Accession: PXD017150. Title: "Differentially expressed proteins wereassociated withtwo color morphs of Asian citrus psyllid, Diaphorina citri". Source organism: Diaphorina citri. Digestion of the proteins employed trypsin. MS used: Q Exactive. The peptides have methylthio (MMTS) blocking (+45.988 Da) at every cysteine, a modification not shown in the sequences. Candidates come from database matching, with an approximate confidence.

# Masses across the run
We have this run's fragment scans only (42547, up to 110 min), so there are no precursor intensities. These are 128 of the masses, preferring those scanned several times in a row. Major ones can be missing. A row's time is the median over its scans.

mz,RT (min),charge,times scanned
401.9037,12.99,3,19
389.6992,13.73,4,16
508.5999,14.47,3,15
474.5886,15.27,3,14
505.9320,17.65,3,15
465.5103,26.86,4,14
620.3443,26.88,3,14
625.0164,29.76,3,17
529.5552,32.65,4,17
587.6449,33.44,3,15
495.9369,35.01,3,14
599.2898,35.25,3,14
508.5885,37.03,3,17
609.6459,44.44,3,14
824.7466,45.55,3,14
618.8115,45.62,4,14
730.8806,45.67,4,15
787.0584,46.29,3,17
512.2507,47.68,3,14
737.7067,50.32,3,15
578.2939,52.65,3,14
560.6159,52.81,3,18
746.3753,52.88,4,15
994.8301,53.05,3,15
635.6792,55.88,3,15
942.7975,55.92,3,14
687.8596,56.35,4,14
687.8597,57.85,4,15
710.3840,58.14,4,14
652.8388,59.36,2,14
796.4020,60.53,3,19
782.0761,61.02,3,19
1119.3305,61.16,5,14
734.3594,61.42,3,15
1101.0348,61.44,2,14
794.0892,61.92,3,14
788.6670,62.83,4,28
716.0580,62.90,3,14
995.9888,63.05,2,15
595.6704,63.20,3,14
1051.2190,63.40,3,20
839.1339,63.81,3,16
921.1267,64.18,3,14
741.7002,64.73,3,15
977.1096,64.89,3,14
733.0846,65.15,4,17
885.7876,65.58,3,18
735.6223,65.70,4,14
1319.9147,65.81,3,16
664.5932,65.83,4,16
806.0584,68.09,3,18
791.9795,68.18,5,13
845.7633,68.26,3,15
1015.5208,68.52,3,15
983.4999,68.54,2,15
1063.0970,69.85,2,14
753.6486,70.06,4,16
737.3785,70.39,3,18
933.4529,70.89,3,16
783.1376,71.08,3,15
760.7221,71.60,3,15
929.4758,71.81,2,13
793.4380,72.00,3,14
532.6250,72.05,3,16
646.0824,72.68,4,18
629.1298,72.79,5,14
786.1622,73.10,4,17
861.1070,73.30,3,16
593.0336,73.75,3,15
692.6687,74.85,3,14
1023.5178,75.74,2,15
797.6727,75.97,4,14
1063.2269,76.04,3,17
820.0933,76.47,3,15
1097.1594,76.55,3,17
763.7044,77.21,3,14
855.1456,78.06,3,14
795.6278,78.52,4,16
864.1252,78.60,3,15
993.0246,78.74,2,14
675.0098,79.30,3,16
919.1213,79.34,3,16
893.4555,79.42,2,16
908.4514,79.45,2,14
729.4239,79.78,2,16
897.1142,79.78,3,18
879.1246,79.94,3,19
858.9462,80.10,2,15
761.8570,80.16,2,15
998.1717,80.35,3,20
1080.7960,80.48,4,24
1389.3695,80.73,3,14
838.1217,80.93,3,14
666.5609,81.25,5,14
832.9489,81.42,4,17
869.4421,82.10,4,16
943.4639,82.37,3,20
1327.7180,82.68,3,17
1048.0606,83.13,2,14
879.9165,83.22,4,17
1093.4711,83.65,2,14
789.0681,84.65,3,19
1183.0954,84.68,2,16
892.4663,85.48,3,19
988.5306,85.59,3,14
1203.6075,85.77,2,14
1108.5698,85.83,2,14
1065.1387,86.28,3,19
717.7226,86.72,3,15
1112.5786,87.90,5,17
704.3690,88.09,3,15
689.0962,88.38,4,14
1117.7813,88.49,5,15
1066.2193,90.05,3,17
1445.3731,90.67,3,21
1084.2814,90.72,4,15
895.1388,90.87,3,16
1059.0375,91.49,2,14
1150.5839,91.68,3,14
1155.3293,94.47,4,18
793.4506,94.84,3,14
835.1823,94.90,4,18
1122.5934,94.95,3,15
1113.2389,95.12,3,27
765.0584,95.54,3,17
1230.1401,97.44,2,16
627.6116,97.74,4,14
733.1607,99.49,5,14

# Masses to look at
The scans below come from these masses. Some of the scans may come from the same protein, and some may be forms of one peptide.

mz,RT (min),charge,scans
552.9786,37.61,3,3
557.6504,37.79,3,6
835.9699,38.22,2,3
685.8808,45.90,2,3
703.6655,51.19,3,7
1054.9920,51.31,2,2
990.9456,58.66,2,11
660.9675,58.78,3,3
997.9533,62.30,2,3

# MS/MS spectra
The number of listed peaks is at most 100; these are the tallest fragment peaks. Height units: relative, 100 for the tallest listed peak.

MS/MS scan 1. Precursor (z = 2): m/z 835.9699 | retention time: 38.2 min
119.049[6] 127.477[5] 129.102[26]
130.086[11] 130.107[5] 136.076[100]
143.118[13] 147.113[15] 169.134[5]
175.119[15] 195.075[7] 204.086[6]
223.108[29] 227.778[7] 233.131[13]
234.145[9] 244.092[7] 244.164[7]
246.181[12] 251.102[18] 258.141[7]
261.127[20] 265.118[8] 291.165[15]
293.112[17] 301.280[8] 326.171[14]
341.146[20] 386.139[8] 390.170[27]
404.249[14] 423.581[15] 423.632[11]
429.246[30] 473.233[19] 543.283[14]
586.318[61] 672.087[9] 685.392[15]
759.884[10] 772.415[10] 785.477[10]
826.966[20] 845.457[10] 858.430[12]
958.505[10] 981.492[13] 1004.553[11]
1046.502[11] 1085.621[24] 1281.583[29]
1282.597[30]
Candidate sequences:
- GTKGD(me)IVSVTLPGGEVK 30%
- GTK(me)GDIVSVTLPGGEVK 10%
- anything else 60%
Protein: Myosin heavy chain, muscle-like isoform X2 (LOC103524328, A0A3Q0JLG5), if the peptide is right
Annotated peaks under the best match:
b6: 586.318
y1-H2O: 129.102
b11: 1085.621
internal PGGE: 341.146
prec-H2O 2+: 826.966
b5: 473.233
b7: 685.392
y1: 147.113
y2: 246.181
y1-NH3: 130.086
b8: 772.415
internal GGE: 244.092
y1-H2O M+1: 130.107

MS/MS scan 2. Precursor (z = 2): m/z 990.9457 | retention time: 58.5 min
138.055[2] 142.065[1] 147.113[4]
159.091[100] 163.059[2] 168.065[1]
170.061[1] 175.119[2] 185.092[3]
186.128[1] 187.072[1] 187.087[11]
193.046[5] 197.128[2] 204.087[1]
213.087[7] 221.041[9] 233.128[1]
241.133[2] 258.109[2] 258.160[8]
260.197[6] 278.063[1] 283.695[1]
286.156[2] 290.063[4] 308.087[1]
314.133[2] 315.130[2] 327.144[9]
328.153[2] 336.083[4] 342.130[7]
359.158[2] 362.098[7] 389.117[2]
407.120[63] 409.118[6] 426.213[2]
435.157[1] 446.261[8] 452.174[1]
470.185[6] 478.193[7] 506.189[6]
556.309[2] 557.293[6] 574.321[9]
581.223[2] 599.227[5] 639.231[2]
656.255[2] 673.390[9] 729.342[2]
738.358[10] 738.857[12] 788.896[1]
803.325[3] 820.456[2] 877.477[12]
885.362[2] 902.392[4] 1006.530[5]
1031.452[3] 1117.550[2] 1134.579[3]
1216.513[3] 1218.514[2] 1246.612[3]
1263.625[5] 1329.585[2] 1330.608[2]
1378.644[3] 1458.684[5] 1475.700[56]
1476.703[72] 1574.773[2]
Candidate sequences:
- ACWVPDEQEGFVQGEIK 99%
Protein: Myosin heavy chain, muscle-like isoform X2 (LOC103524328, A0A3Q0JLG5)
Annotated peaks:
Imm-W: 159.091
y13 M+1: 1476.703
b3: 407.120
y13: 1475.700
y8: 877.477
y13 2+ M+1: 738.857
y13 2+: 738.358
y6: 673.390
b2: 221.041
y5: 574.321
internal WV-CO: 258.160
y4: 446.261
internal PDE: 342.130
internal PD: 213.087
a4: 478.193
internal PDEQ: 470.185
y5-NH3: 557.293
y2: 260.197
b4: 506.189
y9: 1006.530
internal PDEQE: 599.227
a2: 193.046
y11: 1263.625
y13-NH3: 1458.684
internal CW: 336.083
y1: 147.113
y12: 1378.644
y10: 1134.579
internal PD-CO: 185.092
internal VP: 197.128
internal EQ: 258.109
y7: 820.456
internal WV: 286.156
y5-H2O: 556.309
internal QEG: 315.130
y10-NH3: 1117.550
internal PDEQEG: 656.255
y14: 1574.773
internal EG: 187.072
internal CW-CO: 308.087

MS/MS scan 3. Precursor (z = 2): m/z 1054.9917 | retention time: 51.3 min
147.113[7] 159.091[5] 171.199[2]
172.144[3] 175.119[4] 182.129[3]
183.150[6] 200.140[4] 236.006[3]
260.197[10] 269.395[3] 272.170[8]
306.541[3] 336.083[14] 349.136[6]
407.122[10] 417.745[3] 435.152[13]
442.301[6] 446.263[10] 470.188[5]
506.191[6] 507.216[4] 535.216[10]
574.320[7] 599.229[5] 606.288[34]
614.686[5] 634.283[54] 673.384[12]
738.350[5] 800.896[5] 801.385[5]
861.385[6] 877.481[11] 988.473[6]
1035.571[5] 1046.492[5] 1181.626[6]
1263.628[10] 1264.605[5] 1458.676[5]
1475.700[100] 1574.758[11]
Relative to scan 2, the neutral mass is about 128.09 Da heavier. The peaks in common include that scan's y4, y5, y6, y8, y11, y13, y13 2+ and y14. Moved by the same mass: scan 2's b2 to 349.136 (b3 here), b3 to 535.216 (b4 here), b4 to 634.283 (b5 here).
Candidate sequences:
- KACWVPDEQEGFVQGEIK 99%
Protein: Myosin heavy chain, muscle-like isoform X2 (LOC103524328, A0A3Q0JLG5)
Annotated peaks:
y13: 1475.700
b5: 634.283
a5: 606.288
internal CW: 336.083
internal CWV: 435.152
y6: 673.384
y8: 877.481
y14: 1574.758
internal ACW: 407.122
y2: 260.197
y4: 446.263
y11: 1263.628
b4: 535.216
y5: 574.320
y1: 147.113
internal ACWV: 506.191
b3: 349.136
prec-NH3 2+: 1046.492
y13-NH3: 1458.676
internal PDEQE: 599.229
Imm-W: 159.091
y13 2+: 738.350
internal PDEQ: 470.188
b2: 200.140
a4: 507.216
a2: 172.144
b2-H2O: 182.129

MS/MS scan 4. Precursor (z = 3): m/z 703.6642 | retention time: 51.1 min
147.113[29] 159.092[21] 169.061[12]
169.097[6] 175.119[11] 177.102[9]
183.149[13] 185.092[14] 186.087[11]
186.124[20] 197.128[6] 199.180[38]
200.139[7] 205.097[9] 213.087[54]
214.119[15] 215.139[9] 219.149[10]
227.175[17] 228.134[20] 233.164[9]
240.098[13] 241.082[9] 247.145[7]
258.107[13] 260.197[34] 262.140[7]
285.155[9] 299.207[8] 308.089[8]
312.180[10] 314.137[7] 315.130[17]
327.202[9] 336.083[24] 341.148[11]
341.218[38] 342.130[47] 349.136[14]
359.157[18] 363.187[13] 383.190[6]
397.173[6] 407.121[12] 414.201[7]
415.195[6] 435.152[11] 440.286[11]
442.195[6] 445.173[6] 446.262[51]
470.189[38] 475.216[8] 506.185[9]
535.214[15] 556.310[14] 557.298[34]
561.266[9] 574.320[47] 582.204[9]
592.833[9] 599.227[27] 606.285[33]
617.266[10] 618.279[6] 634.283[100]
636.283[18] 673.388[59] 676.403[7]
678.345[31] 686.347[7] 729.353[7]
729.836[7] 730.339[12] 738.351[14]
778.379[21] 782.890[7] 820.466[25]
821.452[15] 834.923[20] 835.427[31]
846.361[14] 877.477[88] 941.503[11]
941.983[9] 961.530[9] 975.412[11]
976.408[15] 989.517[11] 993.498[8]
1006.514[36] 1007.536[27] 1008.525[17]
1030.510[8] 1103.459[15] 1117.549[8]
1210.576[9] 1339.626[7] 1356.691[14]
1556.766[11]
Same neutral mass as scan 3, at another charge and at about the same time. The peaks in common include scan 3's b5, y1, y2, y4, y5, y6, y8 and y13 2+.
Candidate sequences:
- KACWVPDEQEGFVQGEIK 99%
Protein: Myosin heavy chain, muscle-like isoform X2 (LOC103524328, A0A3Q0JLG5)
Annotated peaks:
b5: 634.283
y8: 877.477
y6: 673.388
y4: 446.262
y5: 574.320
internal PDE: 342.130
internal PDEQ: 470.189
y9: 1006.514
y2: 260.197
y5-NH3: 557.298
a5: 606.285
y1: 147.113
internal PDEQE: 599.227
y7: 820.466
Imm-W: 159.092
internal QEG: 315.130
b4: 535.214
b9: 1103.459
b7: 846.361
y5-H2O: 556.310
b3: 349.136
y13 2+: 738.351
internal ACW: 407.121
y13-NH3 2+ M+1: 730.339
y14-H2O: 1556.766
internal CWV: 435.152
b8: 975.412
internal VQG: 285.155
internal ACWV: 506.185
y10-NH3: 1117.549
internal VQGE: 414.201
y13-H2O 2+: 729.353
b2: 200.139
y13-NH3 2+: 729.836

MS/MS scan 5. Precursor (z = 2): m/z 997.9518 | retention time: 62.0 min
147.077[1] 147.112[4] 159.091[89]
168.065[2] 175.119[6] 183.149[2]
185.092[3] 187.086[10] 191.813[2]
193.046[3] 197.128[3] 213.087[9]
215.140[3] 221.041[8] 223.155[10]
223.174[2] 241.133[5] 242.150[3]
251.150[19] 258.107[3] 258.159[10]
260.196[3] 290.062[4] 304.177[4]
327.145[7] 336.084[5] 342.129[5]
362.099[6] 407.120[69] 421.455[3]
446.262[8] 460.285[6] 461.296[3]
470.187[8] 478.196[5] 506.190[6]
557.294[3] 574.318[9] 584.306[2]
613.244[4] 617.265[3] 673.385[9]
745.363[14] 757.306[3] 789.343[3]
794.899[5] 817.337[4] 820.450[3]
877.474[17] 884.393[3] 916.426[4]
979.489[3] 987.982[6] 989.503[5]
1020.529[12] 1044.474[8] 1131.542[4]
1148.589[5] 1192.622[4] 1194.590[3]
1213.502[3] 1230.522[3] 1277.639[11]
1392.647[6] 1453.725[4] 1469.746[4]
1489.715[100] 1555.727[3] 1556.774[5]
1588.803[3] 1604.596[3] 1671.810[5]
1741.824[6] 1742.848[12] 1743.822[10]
Compared with scan 2, the neutral mass is about 14.01 Da heavier. Recurring here: scan 2's b4, y1, y2, y4, y5, y6, y7 and y8. Moved by the same mass: that scan's y9 to 1020.529, y10 to 1148.589, y11 to 1277.639, y12 to 1392.647, y13 to 1489.715.
Candidate sequences:
- ACWVPDEQE(me)GFVQGEIK 90%
Protein: Myosin heavy chain, muscle-like isoform X2 (LOC103524328, A0A3Q0JLG5)
Annotated peaks:
y13: 1489.715
Imm-W: 159.091
b3: 407.120
y8: 877.474
y13 2+: 745.363
y9: 1020.529
y11: 1277.639
y6: 673.385
y5: 574.318
internal PD: 213.087
y4: 446.262
b2: 221.041
internal PDEQ: 470.187
b4: 506.190
y12: 1392.647
internal PDE: 342.129
internal CW: 336.084
a4: 478.196
y10: 1148.589
y14 2+: 794.899
y1: 147.112
internal PDEQE(me): 613.244
y2: 260.196
a2: 193.046
y14: 1588.803
y7: 820.450
y5-NH3: 557.294
internal PD-CO: 185.092
internal VP: 197.128
internal EQ: 258.107

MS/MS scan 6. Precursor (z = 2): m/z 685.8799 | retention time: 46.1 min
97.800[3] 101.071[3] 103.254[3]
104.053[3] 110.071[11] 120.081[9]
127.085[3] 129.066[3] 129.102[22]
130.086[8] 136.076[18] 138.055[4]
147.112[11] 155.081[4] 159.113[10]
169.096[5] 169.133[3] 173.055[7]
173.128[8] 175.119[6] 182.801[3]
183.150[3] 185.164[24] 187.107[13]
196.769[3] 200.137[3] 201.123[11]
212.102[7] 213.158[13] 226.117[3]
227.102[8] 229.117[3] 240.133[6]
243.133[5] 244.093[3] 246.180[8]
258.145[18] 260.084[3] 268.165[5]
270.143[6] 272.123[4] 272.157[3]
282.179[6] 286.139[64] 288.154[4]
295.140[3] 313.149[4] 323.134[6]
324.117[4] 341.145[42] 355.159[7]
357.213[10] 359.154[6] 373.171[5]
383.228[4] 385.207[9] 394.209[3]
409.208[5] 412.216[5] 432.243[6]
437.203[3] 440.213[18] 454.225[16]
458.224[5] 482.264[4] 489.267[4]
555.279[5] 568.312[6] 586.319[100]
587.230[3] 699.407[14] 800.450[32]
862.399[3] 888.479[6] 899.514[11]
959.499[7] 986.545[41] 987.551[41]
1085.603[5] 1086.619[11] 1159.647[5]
Candidate sequences:
- GDIVSVTLPGGEVK 99%
Protein: Myosin heavy chain, muscle-like isoform X2 (LOC103524328, A0A3Q0JLG5)
Annotated peaks:
y6: 586.319
b3: 286.139
internal PGGE: 341.145
y10 M+1: 987.551
y10: 986.545
y8: 800.450
internal IV-CO: 185.164
y1-H2O: 129.102
a3: 258.145
internal PGGEV: 440.213
b5-H2O: 454.225
y7: 699.407
internal IV: 213.158
internal VS: 187.107
y1: 147.112
internal VT: 201.123
y9: 899.514
y3-H2O: 357.213
internal VS-CO: 159.113
b4: 385.207
internal VT-CO: 173.128
y2: 246.180
y1-NH3: 130.086
b2: 173.055
internal PGG: 212.102
y6-H2O: 568.312
internal SVT-H2O: 270.143
y4: 432.243
internal LPG: 268.165
internal VS-H2O: 169.096
y5: 489.267
internal PG: 155.081
internal SVT: 288.154
internal DI: 229.117
internal PG-CO: 127.085
internal GGE: 244.093

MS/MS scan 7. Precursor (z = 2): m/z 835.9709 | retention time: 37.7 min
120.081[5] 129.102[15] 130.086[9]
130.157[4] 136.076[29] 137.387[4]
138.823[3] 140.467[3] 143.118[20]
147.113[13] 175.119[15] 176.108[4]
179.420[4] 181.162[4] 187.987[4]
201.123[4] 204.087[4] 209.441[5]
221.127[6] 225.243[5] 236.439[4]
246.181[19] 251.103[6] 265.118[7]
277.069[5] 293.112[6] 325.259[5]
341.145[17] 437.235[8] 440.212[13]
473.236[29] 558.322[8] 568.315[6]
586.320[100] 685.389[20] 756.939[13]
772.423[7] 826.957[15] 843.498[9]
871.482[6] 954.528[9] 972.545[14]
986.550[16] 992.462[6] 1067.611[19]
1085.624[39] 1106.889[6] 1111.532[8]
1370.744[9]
Against scan 6, the neutral mass is about 300.18 Da heavier. Shared peaks include that scan's y1, y2 and y10. Shifted by that mass: that scan's b2 to 473.236 (b5 here), b3 to 586.320 (b6 here), b4 to 685.389 (b7 here).
Candidate sequences:
- GTK(me)GDIVSVTLPGGEVK 75%
- GTKGD(me)IVSVTLPGGEVK 15%
Protein: Myosin heavy chain, muscle-like isoform X2 (LOC103524328, A0A3Q0JLG5)
Annotated peaks under the best match:
b6: 586.320
b11: 1085.624
b5: 473.236
b7: 685.389
y2: 246.181
b11-H2O: 1067.611
internal PGGE: 341.145
y10: 986.550
prec-H2O 2+: 826.957
y1-H2O: 129.102
b10: 972.545
internal PGGEV: 440.212
y1: 147.113
y15 2+: 756.939
y1-NH3: 130.086
y14: 1370.744
a9: 843.498
b10-H2O: 954.528
a6: 558.322
b8: 772.423
b9: 871.482
b6-H2O: 568.315
internal VT: 201.123

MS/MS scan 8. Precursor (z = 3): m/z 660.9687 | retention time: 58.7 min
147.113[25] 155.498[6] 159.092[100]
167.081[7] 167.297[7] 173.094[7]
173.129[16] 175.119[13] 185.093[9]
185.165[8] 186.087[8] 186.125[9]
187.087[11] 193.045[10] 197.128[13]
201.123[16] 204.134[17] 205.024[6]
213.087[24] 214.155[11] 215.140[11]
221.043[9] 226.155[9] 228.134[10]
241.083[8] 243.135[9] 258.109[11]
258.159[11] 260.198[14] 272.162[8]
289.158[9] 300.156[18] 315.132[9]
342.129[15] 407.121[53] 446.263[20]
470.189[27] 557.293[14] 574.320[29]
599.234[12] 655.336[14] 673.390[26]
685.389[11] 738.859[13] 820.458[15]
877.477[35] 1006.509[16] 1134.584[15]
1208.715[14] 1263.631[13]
Same neutral mass as scan 2, at another charge and at about the same time. The peaks in common include scan 2's y4, y5, y6, y7, y8, y9, y10 and y11.
Candidate sequences:
- ACWVPDEQEGFVQGEIK 99%
Protein: Myosin heavy chain, muscle-like isoform X2 (LOC103524328, A0A3Q0JLG5)
Annotated peaks:
Imm-W: 159.092
b3: 407.121
y8: 877.477
y5: 574.320
internal PDEQ: 470.189
y6: 673.390
y1: 147.113
internal PD: 213.087
y4: 446.263
internal GEI: 300.156
y9: 1006.509
internal PDE: 342.129
y7: 820.458
y10: 1134.584
y2: 260.198
y5-NH3: 557.293
y11: 1263.631
internal VP: 197.128
internal PDEQE: 599.234
internal EQ: 258.109
internal EI-CO: 215.140
internal VQ: 228.134
a2: 193.045
b2: 221.043
internal QEG: 315.132
internal PD-CO: 185.093
internal EI: 243.135
internal QG: 186.087

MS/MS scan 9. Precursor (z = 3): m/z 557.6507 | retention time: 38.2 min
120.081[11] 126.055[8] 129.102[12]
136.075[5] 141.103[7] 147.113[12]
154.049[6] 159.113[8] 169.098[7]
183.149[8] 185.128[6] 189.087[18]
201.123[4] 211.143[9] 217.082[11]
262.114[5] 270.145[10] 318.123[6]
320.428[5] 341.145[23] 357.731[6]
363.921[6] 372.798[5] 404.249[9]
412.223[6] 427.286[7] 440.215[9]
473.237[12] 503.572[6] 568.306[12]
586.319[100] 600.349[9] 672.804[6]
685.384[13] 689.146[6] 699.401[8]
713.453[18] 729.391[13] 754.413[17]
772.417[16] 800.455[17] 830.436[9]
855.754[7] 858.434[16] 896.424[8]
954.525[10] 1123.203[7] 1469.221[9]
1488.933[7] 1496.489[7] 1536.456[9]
Candidate sequences:
- GTKGD(me)IVSVTLPGGEVK 30%
- GTK(me)GDIVSVTLPGGEVK 5%
- anything else 65%
Protein: Myosin heavy chain, muscle-like isoform X2 (LOC103524328, A0A3Q0JLG5), if the peptide is right
Annotated peaks under the best match:
b6: 586.319
internal PGGE: 341.145
y8: 800.455
b8-H2O: 754.413
b8: 772.417
b7: 685.384
y1-H2O: 129.102
b6-H2O: 568.306
b5: 473.237
y1: 147.113
b3-NH3: 270.145
b10-H2O: 954.525
internal PGGEV: 440.215
y7: 699.401

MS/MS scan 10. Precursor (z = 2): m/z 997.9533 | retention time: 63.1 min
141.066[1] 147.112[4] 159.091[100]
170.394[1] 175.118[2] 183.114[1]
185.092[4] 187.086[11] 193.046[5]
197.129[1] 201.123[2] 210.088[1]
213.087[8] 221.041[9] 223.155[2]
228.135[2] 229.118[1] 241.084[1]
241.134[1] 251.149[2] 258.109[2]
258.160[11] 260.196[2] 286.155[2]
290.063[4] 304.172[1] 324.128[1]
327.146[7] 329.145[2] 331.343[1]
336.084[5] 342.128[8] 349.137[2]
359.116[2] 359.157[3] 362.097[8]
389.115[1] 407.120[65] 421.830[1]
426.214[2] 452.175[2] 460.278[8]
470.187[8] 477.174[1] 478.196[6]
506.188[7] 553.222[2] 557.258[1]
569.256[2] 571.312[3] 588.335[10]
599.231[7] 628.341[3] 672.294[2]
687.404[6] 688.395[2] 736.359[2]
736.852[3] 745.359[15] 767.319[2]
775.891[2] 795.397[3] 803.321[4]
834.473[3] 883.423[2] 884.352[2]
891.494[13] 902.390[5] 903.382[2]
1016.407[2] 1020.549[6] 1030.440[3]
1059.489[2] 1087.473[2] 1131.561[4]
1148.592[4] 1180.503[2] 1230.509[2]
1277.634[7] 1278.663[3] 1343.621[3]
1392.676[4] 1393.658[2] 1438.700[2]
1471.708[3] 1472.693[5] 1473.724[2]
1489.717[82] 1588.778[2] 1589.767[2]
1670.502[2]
The same precursor as scan 5. A modification may sit on another residue here, which would move the fragments between the two sites. Recurring here: that scan's y2, y9, y10, y11, y12, y13, y13 2+ and y14.
Candidate sequences:
- ACWVPDEQEGFVQGE(me)IK 90%
Protein: Myosin heavy chain, muscle-like isoform X2 (LOC103524328, A0A3Q0JLG5)
Annotated peaks:
Imm-W: 159.091
y13: 1489.717
b3: 407.120
y13 2+: 745.359
y8: 891.494
internal WV-CO: 258.160
y5: 588.335
b2: 221.041
internal PDE: 342.128
internal PD: 213.087
y4: 460.278
internal PDEQ: 470.187
y11: 1277.634
internal PDEQE: 599.231
b4: 506.188
y6: 687.404
y9: 1020.549
a4: 478.196
internal CW: 336.084
y13-NH3: 1472.693
a2: 193.046
y10: 1148.592
y12: 1392.676
y1: 147.112
y10-NH3: 1131.561
internal PD-CO: 185.092
y5-NH3: 571.312
y13-NH3 2+: 736.852
y13-H2O: 1471.708
y7: 834.473
internal EQ: 258.109
y13-H2O 2+: 736.359
y2: 260.196
internal QGE(me): 329.145
y14: 1588.778
internal WV: 286.155
internal VQ: 228.135
b3-H2O: 389.115
internal VP: 197.129

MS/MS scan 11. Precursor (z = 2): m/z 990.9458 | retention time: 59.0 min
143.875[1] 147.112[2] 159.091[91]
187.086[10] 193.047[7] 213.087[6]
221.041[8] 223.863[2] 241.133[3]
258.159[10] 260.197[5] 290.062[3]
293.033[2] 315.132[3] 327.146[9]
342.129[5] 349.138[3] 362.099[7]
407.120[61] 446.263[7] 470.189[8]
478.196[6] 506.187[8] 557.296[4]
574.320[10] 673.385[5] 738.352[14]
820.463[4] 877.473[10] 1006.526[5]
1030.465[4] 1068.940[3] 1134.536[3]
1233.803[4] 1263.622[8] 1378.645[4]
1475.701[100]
Same precursor as scan 2. Shared peaks include that scan's y6, y7, y8, y9, y11, y12, y13 and y13 2+.
Candidate sequences:
- ACWVPDEQEGFVQGEIK 99%
Protein: Myosin heavy chain, muscle-like isoform X2 (LOC103524328, A0A3Q0JLG5)
Annotated peaks:
y13: 1475.701
Imm-W: 159.091
b3: 407.120
y13 2+: 738.352
y5: 574.320
y8: 877.473
y11: 1263.622
b4: 506.187
b2: 221.041
internal PDEQ: 470.189
a2: 193.047
y4: 446.263
internal PD: 213.087
a4: 478.196
internal PDE: 342.129
y9: 1006.526
y6: 673.385
y2: 260.197
y7: 820.463
y12: 1378.645
y5-NH3: 557.296
internal QEG: 315.132
y1: 147.112

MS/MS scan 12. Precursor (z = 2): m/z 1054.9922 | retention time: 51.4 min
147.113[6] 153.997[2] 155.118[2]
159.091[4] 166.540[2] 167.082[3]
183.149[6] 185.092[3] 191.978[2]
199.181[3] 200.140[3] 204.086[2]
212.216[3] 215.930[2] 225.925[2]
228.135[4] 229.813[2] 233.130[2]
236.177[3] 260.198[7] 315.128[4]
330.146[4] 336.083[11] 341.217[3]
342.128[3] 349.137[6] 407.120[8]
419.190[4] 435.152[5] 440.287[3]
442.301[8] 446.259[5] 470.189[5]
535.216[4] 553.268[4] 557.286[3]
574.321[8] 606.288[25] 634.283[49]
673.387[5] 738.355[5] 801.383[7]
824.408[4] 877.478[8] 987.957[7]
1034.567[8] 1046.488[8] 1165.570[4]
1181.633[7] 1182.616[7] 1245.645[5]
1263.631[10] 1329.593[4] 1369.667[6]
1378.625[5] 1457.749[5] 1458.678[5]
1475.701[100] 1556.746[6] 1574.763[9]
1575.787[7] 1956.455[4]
Same neutral mass as scan 4, in a different charge state and at about the same time. The peaks in common include scan 4's b5, y1, y2, y4, y5, y6, y8 and y13 2+.
Candidate sequences:
- KACWVPDEQEGFVQGEIK 99%
Protein: Myosin heavy chain, muscle-like isoform X2 (LOC103524328, A0A3Q0JLG5)
Annotated peaks:
y13: 1475.701
b5: 634.283
a5: 606.288
internal CW: 336.083
y11: 1263.631
y14: 1574.763
y8: 877.478
prec-NH3 2+: 1046.488
internal ACW: 407.120
y5: 574.321
y2: 260.198
y14-H2O: 1556.746
b3: 349.137
y1: 147.113
internal PDEQ: 470.189
y13 2+: 738.355
y4: 446.259
internal CWV: 435.152
y6: 673.387
y13-NH3: 1458.678
b4: 535.216
Imm-W: 159.091
internal QEG: 315.128
internal VQ: 228.135
internal PDE: 342.128
b2: 200.140

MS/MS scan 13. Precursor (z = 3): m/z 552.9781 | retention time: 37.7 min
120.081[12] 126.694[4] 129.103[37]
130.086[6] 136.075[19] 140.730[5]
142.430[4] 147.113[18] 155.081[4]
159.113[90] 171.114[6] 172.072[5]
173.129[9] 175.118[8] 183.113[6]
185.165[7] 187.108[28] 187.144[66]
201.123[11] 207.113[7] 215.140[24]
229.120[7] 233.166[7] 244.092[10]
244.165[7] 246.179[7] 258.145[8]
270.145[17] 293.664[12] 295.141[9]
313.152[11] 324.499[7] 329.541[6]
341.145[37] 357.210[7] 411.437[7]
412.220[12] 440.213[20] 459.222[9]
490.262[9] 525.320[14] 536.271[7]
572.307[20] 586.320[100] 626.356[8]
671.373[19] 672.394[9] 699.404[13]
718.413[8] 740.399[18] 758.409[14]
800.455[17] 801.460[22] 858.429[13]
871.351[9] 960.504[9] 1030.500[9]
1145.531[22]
Against scan 6, the neutral mass is about 286.17 Da heavier. The peaks in common include scan 6's y1, y2, y6, y7 and y8. Moved by the same mass: that scan's b2 to 459.222 (b5 here), b3 to 572.307 (b6 here), b4 to 671.373 (b7 here).
Candidate sequences:
- GTKGDIVSVTLPGGEVK 99%
Protein: Myosin heavy chain, muscle-like isoform X2 (LOC103524328, A0A3Q0JLG5)
Annotated peaks:
y6: 586.320
internal PGGE: 341.145
y1-H2O: 129.103
b6: 572.307
internal PGGEV: 440.213
b7: 671.373
y1: 147.113
b8-H2O: 740.399
y8: 800.455
b3-NH3: 270.145
b8: 758.409
y7: 699.404
y6 2+: 293.664
internal GGE: 244.092
b5: 459.222
y2: 246.179
y3-H2O: 357.210
y1-NH3: 130.086

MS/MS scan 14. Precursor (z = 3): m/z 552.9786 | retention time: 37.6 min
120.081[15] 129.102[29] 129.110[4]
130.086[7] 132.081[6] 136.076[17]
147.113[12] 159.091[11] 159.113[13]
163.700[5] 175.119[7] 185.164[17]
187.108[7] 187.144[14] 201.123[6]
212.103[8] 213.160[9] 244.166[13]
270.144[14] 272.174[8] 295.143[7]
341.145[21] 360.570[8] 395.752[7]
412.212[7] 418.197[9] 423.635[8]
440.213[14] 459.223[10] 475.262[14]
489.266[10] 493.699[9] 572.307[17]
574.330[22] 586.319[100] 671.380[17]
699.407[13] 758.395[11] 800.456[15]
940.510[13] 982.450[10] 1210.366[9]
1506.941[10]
Same precursor as scan 13 and at about the same time. The peaks in common include that scan's b5, b6, b7, b8, y1, y6, y7 and y8.
Candidate sequences:
- GTKGDIVSVTLPGGEVK 99%
Protein: Myosin heavy chain, muscle-like isoform X2 (LOC103524328, A0A3Q0JLG5)
Annotated peaks:
y6: 586.319
y1-H2O: 129.102
internal PGGE: 341.145
internal IV-CO: 185.164
b6: 572.307
b7: 671.380
y8: 800.456
b3-NH3: 270.144
internal PGGEV: 440.213
y7: 699.407
b10-H2O: 940.510
internal VS-CO: 159.113
y1: 147.113
b8: 758.395
y5: 489.266
b5: 459.223
internal IV: 213.160
internal PGG: 212.103
internal VS: 187.108
y1-NH3: 130.086
internal VT: 201.123

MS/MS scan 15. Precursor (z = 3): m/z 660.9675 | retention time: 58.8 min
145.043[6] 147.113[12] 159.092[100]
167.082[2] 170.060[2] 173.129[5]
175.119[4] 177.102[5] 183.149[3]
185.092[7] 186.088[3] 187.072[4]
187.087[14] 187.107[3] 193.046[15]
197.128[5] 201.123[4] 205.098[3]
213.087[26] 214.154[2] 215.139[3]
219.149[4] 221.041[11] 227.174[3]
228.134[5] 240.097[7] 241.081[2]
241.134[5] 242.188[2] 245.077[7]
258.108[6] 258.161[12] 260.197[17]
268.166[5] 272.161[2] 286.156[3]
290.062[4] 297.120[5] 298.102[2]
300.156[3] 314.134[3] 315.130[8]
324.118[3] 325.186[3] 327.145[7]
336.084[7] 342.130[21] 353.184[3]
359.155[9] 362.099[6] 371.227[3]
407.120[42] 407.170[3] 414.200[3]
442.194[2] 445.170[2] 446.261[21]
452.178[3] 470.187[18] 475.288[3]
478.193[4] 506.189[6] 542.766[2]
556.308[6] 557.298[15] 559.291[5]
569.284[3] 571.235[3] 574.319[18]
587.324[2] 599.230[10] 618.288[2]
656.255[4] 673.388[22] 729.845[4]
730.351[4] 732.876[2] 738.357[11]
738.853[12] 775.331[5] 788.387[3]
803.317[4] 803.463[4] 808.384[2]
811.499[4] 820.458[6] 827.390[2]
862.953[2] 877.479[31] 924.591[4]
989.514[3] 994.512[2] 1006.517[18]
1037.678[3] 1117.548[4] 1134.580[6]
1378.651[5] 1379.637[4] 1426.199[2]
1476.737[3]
Same precursor as scan 8 and at about the same time. The peaks in common include that scan's y2, y4, y5, y6, y7, y8, y9 and y10.
Candidate sequences:
- ACWVPDEQEGFVQGEIK 99%
Protein: Myosin heavy chain, muscle-like isoform X2 (LOC103524328, A0A3Q0JLG5)
Annotated peaks:
Imm-W: 159.092
b3: 407.120
y8: 877.479
internal PD: 213.087
y6: 673.388
internal PDE: 342.130
y4: 446.261
y5: 574.319
y9: 1006.517
internal PDEQ: 470.187
y2: 260.197
a2: 193.046
y5-NH3: 557.298
y13 2+ M+1: 738.853
internal WV-CO: 258.161
y1: 147.113
y13 2+: 738.357
b2: 221.041
internal PDEQE: 599.230
internal QEG: 315.130
internal PD-CO: 185.092
internal EQ-H2O: 240.097
internal CW: 336.084
internal DE: 245.077
y5-H2O: 556.308
y7: 820.458
internal EQ: 258.108
y10: 1134.580
b4: 506.189
internal VQ: 228.134
y12: 1378.651
internal GF-CO: 177.102
internal VP: 197.128
internal QEG-H2O: 297.120
internal PDEQEG: 656.255
a4: 478.193
y10-NH3: 1117.548
y13-NH3 2+ M+1: 730.351
y13-NH3 2+: 729.845
internal EG: 187.072
internal GEI: 300.156
internal GF: 205.098
y3-H2O: 371.227
internal PDE-H2O: 324.118
internal QG: 186.088
internal VQGE: 414.200
internal WV: 286.156
y2-H2O: 242.188

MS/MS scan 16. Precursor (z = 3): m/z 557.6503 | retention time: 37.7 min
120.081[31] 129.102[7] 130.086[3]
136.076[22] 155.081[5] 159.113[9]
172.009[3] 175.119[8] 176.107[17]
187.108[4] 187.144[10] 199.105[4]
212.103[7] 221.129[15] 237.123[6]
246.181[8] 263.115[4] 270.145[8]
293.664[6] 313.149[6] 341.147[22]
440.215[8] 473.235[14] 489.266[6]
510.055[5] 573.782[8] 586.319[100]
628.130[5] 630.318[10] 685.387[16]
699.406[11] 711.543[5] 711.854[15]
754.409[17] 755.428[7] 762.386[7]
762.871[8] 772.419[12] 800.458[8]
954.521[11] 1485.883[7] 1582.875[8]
Compared with scan 14, the neutral mass is about 14.02 Da heavier. The peaks in common include that scan's y5, y7 and y8. Shifted by that mass: that scan's b5 to 473.235, b6 to 586.319, b7 to 685.387, b8 to 772.419.
Candidate sequences:
- GTKGD(me)IVSVTLPGGEVK 70%
- GTK(me)GDIVSVTLPGGEVK 15%
- anything else 15%
Protein: Myosin heavy chain, muscle-like isoform X2 (LOC103524328, A0A3Q0JLG5)
Annotated peaks under the best match:
b6: 586.319
internal PGGE: 341.147
b8-H2O: 754.409
b7: 685.387
b5: 473.235
b8: 772.419
b10-H2O: 954.521
y7: 699.406
internal VS-CO: 159.113
internal PGGEV: 440.215
y8: 800.458
b3-NH3: 270.145
y2: 246.181
internal PGG: 212.103
y1-H2O: 129.102
y5: 489.266
b5 2+: 237.123
b6 2+: 293.664
internal PG: 155.081
internal VS: 187.108
y1-NH3: 130.086

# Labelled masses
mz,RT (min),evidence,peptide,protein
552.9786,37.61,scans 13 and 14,GTKGDIVSVTLPGGEVK,"Myosin heavy chain, muscle-like isoform X2 (A0A3Q0JLG5)"
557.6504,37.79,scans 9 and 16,GTKGD(me)IVSVTLPGGEVK (site uncertain),"Myosin heavy chain, muscle-like isoform X2 (A0A3Q0JLG5)"
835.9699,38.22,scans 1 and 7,GTK(me)GDIVSVTLPGGEVK (site uncertain),"Myosin heavy chain, muscle-like isoform X2 (A0A3Q0JLG5)"
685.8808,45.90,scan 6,GDIVSVTLPGGEVK,"Myosin heavy chain, muscle-like isoform X2 (A0A3Q0JLG5)"
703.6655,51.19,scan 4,KACWVPDEQEGFVQGEIK,"Myosin heavy chain, muscle-like isoform X2 (A0A3Q0JLG5)"
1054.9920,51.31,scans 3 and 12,KACWVPDEQEGFVQGEIK,"Myosin heavy chain, muscle-like isoform X2 (A0A3Q0JLG5)"
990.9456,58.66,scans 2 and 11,ACWVPDEQEGFVQGEIK,"Myosin heavy chain, muscle-like isoform X2 (A0A3Q0JLG5)"
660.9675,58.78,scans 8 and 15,ACWVPDEQEGFVQGEIK,"Myosin heavy chain, muscle-like isoform X2 (A0A3Q0JLG5)"
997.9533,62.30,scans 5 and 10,ACWVPDEQE(me)GFVQGEIK,"Myosin heavy chain, muscle-like isoform X2 (A0A3Q0JLG5)"

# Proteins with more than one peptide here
- Scans 2, 3, 4, 5, 6, 7, 8, 10, 11, 12, 13, 14, 15 and 16: 4 peptides of Myosin heavy chain, muscle-like isoform X2 (LOC103524328, A0A3Q0JLG5). These scans cover residues 37-71 of its 642 residues. Scans 1 and 9 may belong here too.